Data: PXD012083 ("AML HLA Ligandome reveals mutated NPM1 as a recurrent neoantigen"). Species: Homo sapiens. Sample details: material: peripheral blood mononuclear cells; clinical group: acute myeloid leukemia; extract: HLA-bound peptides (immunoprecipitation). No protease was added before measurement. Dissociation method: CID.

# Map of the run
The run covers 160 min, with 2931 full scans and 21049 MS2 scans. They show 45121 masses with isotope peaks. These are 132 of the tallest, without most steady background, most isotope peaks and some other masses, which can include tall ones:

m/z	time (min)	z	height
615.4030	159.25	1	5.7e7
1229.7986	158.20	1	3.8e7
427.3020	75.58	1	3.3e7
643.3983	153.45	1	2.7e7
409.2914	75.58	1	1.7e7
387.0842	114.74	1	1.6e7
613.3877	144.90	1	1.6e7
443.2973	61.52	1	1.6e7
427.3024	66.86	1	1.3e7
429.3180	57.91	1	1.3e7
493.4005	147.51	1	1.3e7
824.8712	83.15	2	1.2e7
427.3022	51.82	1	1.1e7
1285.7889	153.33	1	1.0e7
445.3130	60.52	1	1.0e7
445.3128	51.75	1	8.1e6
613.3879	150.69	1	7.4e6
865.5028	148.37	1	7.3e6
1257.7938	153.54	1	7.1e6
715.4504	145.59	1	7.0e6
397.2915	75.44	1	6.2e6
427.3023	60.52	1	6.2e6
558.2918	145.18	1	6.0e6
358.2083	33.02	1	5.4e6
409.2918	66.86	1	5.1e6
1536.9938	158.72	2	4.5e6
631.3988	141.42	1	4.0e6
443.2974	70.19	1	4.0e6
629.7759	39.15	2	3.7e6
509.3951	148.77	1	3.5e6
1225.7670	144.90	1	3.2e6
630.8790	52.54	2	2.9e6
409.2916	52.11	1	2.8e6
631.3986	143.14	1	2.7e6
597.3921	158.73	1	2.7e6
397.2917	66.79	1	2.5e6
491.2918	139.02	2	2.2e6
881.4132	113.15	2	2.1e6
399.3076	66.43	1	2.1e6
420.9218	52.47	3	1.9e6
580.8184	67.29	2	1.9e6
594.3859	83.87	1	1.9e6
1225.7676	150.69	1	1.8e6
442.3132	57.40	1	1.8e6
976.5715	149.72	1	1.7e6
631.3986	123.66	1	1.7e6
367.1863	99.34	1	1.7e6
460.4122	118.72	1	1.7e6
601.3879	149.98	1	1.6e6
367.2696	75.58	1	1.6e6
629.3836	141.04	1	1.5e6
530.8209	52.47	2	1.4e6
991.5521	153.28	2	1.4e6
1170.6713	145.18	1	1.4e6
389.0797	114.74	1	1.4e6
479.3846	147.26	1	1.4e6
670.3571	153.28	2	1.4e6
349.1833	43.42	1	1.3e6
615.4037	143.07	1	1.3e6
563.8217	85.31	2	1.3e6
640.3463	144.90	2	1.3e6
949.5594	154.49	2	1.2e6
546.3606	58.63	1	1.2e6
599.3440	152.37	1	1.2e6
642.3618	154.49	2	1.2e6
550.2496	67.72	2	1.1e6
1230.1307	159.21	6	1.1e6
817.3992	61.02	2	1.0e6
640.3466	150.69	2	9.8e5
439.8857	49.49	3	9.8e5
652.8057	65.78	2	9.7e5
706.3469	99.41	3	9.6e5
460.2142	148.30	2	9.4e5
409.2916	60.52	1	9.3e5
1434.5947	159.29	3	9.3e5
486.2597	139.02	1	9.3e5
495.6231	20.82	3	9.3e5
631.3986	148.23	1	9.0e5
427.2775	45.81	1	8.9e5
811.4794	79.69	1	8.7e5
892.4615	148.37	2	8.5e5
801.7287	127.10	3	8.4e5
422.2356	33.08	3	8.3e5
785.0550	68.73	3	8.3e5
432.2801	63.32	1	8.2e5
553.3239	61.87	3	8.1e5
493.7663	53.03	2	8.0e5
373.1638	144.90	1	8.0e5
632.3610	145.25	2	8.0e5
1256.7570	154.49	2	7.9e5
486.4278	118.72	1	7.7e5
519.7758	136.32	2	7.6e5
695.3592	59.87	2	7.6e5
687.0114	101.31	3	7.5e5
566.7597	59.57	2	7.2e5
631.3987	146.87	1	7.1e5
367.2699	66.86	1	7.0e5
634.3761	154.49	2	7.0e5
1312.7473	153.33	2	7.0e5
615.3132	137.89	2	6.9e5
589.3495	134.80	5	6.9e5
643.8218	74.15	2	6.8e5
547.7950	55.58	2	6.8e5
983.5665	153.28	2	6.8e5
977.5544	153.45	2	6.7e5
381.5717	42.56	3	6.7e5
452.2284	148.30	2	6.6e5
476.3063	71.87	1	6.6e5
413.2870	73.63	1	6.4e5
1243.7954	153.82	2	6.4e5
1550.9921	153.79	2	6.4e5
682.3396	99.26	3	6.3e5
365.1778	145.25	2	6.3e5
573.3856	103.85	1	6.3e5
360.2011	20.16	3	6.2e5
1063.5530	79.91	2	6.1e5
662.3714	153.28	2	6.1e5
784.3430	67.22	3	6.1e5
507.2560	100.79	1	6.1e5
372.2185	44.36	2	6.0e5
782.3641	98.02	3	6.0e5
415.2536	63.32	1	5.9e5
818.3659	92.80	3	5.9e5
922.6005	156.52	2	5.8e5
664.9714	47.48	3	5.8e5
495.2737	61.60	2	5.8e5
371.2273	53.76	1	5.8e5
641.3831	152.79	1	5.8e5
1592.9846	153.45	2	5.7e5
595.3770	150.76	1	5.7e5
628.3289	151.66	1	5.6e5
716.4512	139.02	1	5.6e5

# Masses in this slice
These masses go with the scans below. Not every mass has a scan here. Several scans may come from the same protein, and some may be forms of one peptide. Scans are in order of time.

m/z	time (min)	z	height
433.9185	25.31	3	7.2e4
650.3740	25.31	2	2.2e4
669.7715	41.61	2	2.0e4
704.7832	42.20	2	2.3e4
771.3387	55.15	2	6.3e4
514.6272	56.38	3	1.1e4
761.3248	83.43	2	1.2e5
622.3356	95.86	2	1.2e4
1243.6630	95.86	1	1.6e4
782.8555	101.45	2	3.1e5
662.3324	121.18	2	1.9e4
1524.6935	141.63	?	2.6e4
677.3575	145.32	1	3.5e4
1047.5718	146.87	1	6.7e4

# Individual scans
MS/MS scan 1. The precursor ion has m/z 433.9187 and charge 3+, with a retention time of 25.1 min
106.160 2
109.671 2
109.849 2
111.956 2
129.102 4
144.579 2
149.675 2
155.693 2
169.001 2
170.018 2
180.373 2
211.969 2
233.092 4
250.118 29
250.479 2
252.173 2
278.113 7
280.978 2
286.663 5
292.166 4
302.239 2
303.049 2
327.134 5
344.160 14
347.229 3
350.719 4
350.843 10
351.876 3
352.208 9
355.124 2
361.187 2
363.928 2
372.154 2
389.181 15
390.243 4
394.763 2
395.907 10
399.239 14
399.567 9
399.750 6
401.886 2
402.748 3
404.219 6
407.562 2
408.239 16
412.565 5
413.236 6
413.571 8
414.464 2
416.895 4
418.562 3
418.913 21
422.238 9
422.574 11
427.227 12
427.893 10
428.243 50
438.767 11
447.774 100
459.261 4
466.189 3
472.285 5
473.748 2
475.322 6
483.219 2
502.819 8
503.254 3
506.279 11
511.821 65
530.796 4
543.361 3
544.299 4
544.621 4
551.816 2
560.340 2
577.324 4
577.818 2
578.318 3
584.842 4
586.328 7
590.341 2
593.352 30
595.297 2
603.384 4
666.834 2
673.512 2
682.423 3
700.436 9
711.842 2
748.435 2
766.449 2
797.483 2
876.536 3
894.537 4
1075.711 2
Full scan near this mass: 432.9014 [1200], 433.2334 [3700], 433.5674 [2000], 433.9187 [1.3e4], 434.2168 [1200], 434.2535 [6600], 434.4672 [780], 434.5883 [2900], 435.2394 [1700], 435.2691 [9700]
Candidate sequences:
1) NYKPPPQKSLK [99%]
Peak assignments:
* 347.229 = y3
* 475.322 = y4
* 603.384 = y5
* 700.436 = y6
* 350.719 = y6²⁺
* 797.483 = y7
* 894.537 = y8
* 447.774 = y8²⁺
* 511.821 = y9²⁺
* 593.352 = y10²⁺
* 395.907 = y10³⁺
* 278.113 = b2
* 503.254 = b4
* 577.324 = b10²⁺
* 129.102 = y1-H2O
* 682.423 = y6-H2O
* 390.243 = y7-H2O²⁺
* 876.536 = y8-H2O
* 438.767 = y8-H2O²⁺
* 502.819 = y9-H2O²⁺
* 584.842 = y10-NH3²⁺
* 389.181 = b3-NH3
* 250.118 = a2
* 428.243 = precursor-NH3³⁺
* 292.166 = int(YK)

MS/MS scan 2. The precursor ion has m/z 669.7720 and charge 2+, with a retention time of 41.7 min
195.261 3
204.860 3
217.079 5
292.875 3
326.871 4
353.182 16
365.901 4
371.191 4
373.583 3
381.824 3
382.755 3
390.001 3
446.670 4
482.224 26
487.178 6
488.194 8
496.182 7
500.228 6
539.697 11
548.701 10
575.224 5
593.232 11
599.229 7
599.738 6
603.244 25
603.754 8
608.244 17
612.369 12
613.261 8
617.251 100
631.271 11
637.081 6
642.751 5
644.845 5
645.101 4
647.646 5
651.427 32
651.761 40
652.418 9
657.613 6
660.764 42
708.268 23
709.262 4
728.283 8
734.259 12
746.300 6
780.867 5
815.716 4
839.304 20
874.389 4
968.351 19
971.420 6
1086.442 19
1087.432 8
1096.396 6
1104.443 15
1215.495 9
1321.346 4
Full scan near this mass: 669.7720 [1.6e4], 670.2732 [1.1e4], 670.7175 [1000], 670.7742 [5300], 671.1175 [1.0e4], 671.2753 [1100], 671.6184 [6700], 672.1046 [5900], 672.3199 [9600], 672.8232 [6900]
Candidate sequences:
1) ELQEMDKDDES [99%]
Peak assignments:
* 593.232 = y5
* 708.268 = y6
* 839.304 = y7
* 968.351 = y8
* 1096.396 = y9
* 548.701 = y9²⁺
* 371.191 = b3
* 500.228 = b4
* 631.271 = b5
* 746.300 = b6
* 874.389 = b7
* 1104.443 = b9
* 617.251 = b10²⁺
* 217.079 = y2-H2O
* 575.224 = y5-H2O
* 539.697 = y9-H2O²⁺
* 353.182 = b3-H2O
* 482.224 = b4-H2O
* 613.261 = b5-H2O
* 728.283 = b6-H2O
* 971.420 = b8-H2O
* 1086.442 = b9-H2O
* 1087.432 = b9-NH3
* 1215.495 = b10-H2O
* 608.244 = b10-H2O²⁺
* 660.764 = precursor-H2O²⁺
* 488.194 = int(KDDE)

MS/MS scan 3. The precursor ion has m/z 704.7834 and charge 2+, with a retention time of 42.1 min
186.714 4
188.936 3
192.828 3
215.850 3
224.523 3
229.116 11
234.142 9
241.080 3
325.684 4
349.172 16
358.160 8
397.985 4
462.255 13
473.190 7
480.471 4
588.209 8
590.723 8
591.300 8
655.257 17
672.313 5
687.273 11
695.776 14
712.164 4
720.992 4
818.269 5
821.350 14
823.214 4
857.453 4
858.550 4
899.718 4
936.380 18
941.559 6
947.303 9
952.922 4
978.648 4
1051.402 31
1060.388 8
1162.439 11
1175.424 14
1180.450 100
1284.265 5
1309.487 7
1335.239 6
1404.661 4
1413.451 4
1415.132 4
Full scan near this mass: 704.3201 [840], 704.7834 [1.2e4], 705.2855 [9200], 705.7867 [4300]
Candidate sequences:
1) VEEDDDDELDSK [99%]
Peak assignments:
* 234.142 = y2
* 349.172 = y3
* 462.255 = y4
* 591.300 = y5
* 821.350 = y7
* 936.380 = y8
* 1051.402 = y9
* 1180.450 = y10
* 590.723 = y10²⁺
* 1309.487 = y11
* 655.257 = y11²⁺
* 229.116 = b2
* 358.160 = b3
* 473.190 = b4
* 588.209 = b5
* 818.269 = b7
* 947.303 = b8
* 1060.388 = b9
* 1175.424 = b10
* 1162.439 = y10-H2O
* 695.776 = precursor-H2O²⁺

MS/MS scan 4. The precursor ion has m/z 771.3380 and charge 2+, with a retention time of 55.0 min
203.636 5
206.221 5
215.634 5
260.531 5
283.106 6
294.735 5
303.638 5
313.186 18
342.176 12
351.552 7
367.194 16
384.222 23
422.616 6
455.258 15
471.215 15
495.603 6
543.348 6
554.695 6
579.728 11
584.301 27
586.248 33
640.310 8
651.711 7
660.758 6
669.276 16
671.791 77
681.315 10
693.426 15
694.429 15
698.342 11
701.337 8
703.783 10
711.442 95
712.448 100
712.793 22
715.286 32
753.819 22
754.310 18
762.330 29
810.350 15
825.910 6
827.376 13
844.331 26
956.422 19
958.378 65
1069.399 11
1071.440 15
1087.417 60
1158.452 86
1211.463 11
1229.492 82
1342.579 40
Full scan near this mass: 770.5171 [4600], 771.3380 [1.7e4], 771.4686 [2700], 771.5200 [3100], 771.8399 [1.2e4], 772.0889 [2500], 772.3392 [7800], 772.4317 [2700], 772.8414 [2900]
Candidate sequences:
1) AQIAAENEEDEHSV [99%]
Peak assignments:
* 342.176 = y3
* 471.215 = y4
* 586.248 = y5
* 715.286 = y6
* 844.331 = y7
* 958.378 = y8
* 1087.417 = y9
* 1158.452 = y10
* 579.728 = y10²⁺
* 1229.492 = y11
* 1342.579 = y12
* 671.791 = y12²⁺
* 313.186 = b3
* 384.222 = b4
* 455.258 = b5
* 584.301 = b6
* 698.342 = b7
* 827.376 = b8
* 956.422 = b9
* 1071.440 = b10
* 669.276 = b12²⁺
* 712.793 = b13²⁺
* 1069.399 = y9-H2O
* 1211.463 = y11-H2O
* 367.194 = b4-NH3
* 681.315 = b7-NH3
* 810.350 = b8-NH3
* 660.758 = b12-NH3²⁺
* 703.783 = b13-H2O²⁺
* 762.330 = precursor-H2O²⁺

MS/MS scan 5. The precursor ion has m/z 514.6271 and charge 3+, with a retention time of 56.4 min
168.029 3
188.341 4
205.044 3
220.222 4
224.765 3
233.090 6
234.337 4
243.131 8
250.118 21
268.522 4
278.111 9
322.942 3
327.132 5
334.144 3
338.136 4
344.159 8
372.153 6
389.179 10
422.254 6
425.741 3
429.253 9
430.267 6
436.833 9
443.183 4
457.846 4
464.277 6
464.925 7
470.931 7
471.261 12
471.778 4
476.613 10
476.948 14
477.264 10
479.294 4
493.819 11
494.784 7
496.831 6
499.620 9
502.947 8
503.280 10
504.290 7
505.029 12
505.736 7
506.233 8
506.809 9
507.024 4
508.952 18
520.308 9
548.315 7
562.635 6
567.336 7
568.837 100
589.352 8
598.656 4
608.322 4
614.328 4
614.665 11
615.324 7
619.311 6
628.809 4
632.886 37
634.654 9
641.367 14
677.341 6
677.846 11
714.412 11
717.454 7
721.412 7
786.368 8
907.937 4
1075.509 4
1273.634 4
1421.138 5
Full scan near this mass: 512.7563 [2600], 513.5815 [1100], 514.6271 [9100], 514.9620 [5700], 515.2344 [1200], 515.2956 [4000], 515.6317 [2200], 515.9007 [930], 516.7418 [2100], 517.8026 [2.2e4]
Relative to scan 1, this peptide measures about 242.13 Da heavier. Shared peaks include that scan's b2. Shifted by that mass, divided by the ion's charge: that scan's y3 to 589.352 (y5 here), y4 to 717.454 (y6 here), y6²⁺ to 471.778 (y8²⁺ here), y8²⁺ to 568.837 (y10²⁺ here), y9²⁺ to 632.886 (y11²⁺ here).
Candidate sequences:
1) NYKPPPQKSLKEL [99%]
Peak assignments:
* 589.352 = y5
* 717.454 = y6
* 471.778 = y8²⁺
* 520.308 = y9²⁺
* 568.837 = y10²⁺
* 632.886 = y11²⁺
* 422.254 = y11³⁺
* 714.412 = y12²⁺
* 476.613 = y12³⁺
* 278.111 = b2
* 477.264 = b8²⁺
* 641.367 = b11²⁺
* 243.131 = y2-H2O
* 389.179 = b3-NH3
* 250.118 = a2
* 508.952 = precursor-NH3³⁺
* 548.315 = int(PPPQK)
* 476.948 = y12³⁺ iso1

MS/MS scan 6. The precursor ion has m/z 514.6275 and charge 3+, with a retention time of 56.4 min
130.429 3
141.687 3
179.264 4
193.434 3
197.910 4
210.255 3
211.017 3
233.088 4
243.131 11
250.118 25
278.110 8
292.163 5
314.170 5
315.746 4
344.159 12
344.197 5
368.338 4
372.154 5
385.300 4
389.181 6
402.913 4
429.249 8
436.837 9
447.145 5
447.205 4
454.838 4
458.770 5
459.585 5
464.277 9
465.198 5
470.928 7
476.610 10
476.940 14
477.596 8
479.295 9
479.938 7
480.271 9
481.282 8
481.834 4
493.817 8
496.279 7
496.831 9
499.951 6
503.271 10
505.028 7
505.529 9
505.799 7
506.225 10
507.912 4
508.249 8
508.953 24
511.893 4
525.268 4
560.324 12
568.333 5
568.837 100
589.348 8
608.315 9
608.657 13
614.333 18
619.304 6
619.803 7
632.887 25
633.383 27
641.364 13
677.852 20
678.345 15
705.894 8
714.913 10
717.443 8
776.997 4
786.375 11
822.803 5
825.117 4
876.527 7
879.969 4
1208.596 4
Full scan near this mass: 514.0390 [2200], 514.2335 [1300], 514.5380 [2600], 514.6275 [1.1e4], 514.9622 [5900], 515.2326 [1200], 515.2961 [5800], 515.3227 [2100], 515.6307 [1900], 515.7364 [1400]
Same precursor as scan 5 and at about the same time. Recurring here: that scan's b2, b11²⁺, y5, y6, y10²⁺, y11²⁺ and y12³⁺.
Candidate sequences:
1) NYKPPPQKSLKEL [99%]
Peak assignments:
* 589.348 = y5
* 717.443 = y6
* 568.837 = y10²⁺
* 632.887 = y11²⁺
* 476.610 = y12³⁺
* 278.110 = b2
* 503.271 = b4
* 641.364 = b11²⁺
* 705.894 = b12²⁺
* 243.131 = y2-H2O
* 560.324 = y10-NH3²⁺
* 389.181 = b3-NH3
* 250.118 = a2
* 508.953 = precursor-NH3³⁺
* 292.163 = int(PPP)
* 476.940 = y12³⁺ iso1
* 633.383 = y11²⁺ iso1

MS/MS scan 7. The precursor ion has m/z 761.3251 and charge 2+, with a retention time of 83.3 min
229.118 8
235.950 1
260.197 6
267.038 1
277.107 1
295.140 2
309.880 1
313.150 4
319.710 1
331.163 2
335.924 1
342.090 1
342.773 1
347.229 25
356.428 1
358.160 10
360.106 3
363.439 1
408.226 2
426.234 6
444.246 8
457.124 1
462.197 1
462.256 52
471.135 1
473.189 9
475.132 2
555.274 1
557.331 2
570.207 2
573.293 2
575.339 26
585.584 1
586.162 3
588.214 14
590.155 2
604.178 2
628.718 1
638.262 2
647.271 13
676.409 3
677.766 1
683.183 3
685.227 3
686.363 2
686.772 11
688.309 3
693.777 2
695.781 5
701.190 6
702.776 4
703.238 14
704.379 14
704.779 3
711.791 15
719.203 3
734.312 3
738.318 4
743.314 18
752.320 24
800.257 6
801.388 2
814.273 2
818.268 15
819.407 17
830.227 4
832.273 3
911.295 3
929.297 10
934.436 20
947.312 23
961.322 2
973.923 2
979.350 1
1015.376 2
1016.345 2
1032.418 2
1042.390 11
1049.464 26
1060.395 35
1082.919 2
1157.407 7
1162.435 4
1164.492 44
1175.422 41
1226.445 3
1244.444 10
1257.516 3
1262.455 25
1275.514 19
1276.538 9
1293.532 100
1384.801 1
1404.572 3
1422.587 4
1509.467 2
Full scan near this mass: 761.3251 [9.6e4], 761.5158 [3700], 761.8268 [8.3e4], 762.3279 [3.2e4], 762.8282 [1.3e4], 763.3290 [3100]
Compared with scan 3, this peptide measures about 113.08 Da heavier. The peaks in common include that scan's b2, b3, b4, b5, b7, b8, b9 and b10. Moved by the same mass: scan 3's y2 to 347.229 (y3 here), y3 to 462.256 (y4 here), y4 to 575.339 (y5 here), y5 to 704.379 (y6 here), y7 to 934.436 (y8 here).
Candidate sequences:
1) VEEDDDDELDSKL [99%]
Peak assignments:
* 260.197 = y2
* 347.229 = y3
* 462.256 = y4
* 575.339 = y5
* 704.379 = y6
* 819.407 = y7
* 934.436 = y8
* 1049.464 = y9
* 1164.492 = y10
* 1293.532 = y11
* 647.271 = y11²⁺
* 1422.587 = y12
* 711.791 = y12²⁺
* 229.118 = b2
* 358.160 = b3
* 473.189 = b4
* 588.214 = b5
* 703.238 = b6
* 818.268 = b7
* 947.312 = b8
* 1060.395 = b9
* 1175.422 = b10
* 1262.455 = b11
* 695.781 = b12²⁺
* 444.246 = y4-H2O
* 557.331 = y5-H2O
* 1275.514 = y11-H2O
* 638.262 = y11-H2O²⁺
* 1404.572 = y12-H2O
* 570.207 = b5-H2O
* 685.227 = b6-H2O
* 800.257 = b7-H2O
* 929.297 = b8-H2O
* 1042.390 = b9-H2O
* 1157.407 = b10-H2O
* 1244.444 = b11-H2O
* 686.772 = b12-H2O²⁺
* 752.320 = precursor-H2O²⁺
* 313.150 = int(DSK-H2O)
* 331.163 = int(DSK)
* 342.090 = int(EDD-H2O)
* 360.106 = int(EDD)
* 475.132 = int(EDDD)

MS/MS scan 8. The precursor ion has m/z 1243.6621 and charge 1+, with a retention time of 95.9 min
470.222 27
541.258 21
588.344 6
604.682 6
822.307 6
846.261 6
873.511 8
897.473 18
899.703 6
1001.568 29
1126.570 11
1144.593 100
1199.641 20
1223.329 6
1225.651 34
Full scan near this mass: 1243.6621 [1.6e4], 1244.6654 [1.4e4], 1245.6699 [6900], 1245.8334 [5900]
Candidate sequences:
1) [+42.0106]-AEQVALSRTQV [99%]
Peak assignments:
* 873.511 = y8
* 1001.568 = y9
* 470.222 = b4
* 541.258 = b5
* 897.473 = b8
* 1126.570 = b10
* 1225.651 = precursor-H2O

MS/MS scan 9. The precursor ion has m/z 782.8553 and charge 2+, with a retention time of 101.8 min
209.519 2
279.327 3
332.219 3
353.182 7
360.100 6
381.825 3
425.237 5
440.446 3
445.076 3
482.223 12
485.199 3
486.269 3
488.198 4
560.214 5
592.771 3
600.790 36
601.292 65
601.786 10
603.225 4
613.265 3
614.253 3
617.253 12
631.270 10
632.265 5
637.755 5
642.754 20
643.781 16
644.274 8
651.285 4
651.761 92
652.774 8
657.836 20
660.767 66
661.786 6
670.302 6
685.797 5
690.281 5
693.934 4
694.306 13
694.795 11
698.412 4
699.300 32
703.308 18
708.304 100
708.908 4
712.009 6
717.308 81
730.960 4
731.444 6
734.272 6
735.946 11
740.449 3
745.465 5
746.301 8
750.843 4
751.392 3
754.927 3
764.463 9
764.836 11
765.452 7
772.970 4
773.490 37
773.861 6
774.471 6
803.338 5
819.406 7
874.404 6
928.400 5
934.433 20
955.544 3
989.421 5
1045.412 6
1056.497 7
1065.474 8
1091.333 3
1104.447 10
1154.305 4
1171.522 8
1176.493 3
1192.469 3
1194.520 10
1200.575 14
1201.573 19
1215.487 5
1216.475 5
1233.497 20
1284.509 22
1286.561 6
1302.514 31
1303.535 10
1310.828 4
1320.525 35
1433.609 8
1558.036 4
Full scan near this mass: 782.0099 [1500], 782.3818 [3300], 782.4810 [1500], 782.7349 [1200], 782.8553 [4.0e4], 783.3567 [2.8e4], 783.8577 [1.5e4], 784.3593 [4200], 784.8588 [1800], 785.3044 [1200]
Compared with scan 2, the neutral mass is about 226.17 Da heavier. Shared peaks include that scan's b5, b6, b7, b9 and b10²⁺. Shifted by that mass, divided by the ion's charge: that scan's y5 to 819.406 (y7 here), y6 to 934.433 (y8 here), y7 to 1065.474 (y9 here), y8 to 1194.520 (y10 here), y9²⁺ to 661.786 (y11²⁺ here).
Candidate sequences:
1) ELQEMDKDDESLI [99%]
Peak assignments:
* 332.219 = y3
* 819.406 = y7
* 934.433 = y8
* 1065.474 = y9
* 1194.520 = y10
* 661.786 = y11²⁺
* 631.270 = b5
* 746.301 = b6
* 874.404 = b7
* 989.421 = b8
* 1104.447 = b9
* 1233.497 = b10
* 617.253 = b10²⁺
* 1320.525 = b11
* 660.767 = b11²⁺
* 1433.609 = b12
* 717.308 = b12²⁺
* 1176.493 = y10-H2O
* 353.182 = b3-H2O
* 482.223 = b4-H2O
* 613.265 = b5-H2O
* 614.253 = b5-NH3
* 1215.487 = b10-H2O
* 1216.475 = b10-NH3
* 1302.514 = b11-H2O
* 651.761 = b11-H2O²⁺
* 708.304 = b12-H2O²⁺
* 773.861 = precursor-H2O²⁺
* 360.100 = int(DDE)
* 488.198 = int(KDDE)

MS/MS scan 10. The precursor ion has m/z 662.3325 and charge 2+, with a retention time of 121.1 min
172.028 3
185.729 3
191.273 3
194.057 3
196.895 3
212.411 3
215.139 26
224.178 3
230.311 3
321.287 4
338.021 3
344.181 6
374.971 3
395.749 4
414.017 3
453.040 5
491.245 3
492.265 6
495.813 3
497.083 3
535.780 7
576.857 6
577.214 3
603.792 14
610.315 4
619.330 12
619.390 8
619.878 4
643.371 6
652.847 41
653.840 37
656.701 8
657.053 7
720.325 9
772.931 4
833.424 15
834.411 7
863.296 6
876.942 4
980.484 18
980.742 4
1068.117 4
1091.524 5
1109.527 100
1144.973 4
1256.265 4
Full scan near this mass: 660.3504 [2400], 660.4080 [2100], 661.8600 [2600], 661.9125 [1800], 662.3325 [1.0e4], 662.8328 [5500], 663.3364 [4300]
Candidate sequences:
1) [-17.0265]-QHKLDDIFEPV [99%]
Peak assignments:
* 215.139 = y2
* 344.181 = y3
* 491.245 = y4
* 720.325 = b6
* 833.424 = b7
* 980.484 = b8
* 1109.527 = b9
* 603.792 = b10²⁺
* 1091.524 = b9-H2O

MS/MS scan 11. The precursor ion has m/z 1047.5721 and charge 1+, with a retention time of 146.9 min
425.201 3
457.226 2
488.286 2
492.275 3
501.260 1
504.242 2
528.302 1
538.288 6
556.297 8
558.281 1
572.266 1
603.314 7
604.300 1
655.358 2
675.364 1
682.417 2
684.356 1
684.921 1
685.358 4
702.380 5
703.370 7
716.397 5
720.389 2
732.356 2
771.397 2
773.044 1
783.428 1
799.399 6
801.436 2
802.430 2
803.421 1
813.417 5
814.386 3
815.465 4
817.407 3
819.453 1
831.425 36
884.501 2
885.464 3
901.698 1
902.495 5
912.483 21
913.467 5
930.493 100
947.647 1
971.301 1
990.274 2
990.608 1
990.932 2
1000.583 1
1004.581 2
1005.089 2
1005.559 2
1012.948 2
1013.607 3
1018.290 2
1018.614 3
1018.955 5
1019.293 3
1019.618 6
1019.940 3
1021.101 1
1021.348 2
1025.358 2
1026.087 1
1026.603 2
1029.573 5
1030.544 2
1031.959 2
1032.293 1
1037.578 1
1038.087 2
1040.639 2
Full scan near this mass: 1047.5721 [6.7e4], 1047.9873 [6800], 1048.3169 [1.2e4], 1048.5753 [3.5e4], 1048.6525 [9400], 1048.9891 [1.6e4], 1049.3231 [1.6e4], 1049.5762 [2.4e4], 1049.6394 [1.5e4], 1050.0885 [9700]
Candidate sequences:
1) EVVDIFQVV [99%]
Peak assignments:
* 492.275 = y4
* 720.389 = y6
* 819.453 = y7
* 556.297 = b5
* 703.370 = b6
* 831.425 = b7
* 930.493 = b8
* 702.380 = y6-H2O
* 801.436 = y7-H2O
* 802.430 = y7-NH3
* 425.201 = b4-H2O
* 538.288 = b5-H2O
* 685.358 = b6-H2O
* 813.417 = b7-H2O
* 814.386 = b7-NH3
* 912.483 = b8-H2O
* 913.467 = b8-NH3
* 528.302 = a5
* 902.495 = a8
* 1029.573 = precursor-H2O
* 1030.544 = precursor-NH3
* 488.286 = int(IFQV)
* 504.242 = int(DIFQ)

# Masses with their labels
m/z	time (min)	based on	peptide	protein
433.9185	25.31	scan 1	NYKPPPQKSLK	ARHGDIB
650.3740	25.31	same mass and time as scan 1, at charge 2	NYKPPPQKSLK	ARHGDIB
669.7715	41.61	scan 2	ELQEMDKDDES	ARHGDIB
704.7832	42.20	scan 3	VEEDDDDELDSK	ARHGDIB
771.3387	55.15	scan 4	AQIAAENEEDEHSV	ARHGDIA
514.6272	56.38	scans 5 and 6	NYKPPPQKSLKEL	ARHGDIB
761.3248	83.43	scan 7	VEEDDDDELDSKL	ARHGDIB
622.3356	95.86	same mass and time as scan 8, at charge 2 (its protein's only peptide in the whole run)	[+42.0106]-AEQVALSRTQV	G6PD (rests on one peptide)
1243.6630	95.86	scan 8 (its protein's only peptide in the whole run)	[+42.0106]-AEQVALSRTQV	G6PD (rests on one peptide)
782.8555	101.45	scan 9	ELQEMDKDDESLI	ARHGDIB
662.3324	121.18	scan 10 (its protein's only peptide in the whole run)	[-17.0265]-QHKLDDIFEPV	CKAP5 (rests on one peptide)
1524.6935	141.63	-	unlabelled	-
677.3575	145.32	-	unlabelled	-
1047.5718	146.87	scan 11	EVVDIFQVV	PTPRC

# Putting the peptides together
- Scans 1, 2, 3, 5, 6, 7 and 9: 6 peptides of Rho GDP-dissociation inhibitor 2 (ARHGDIB, P52566). These scans cover residues 10-46 of its 201 residues.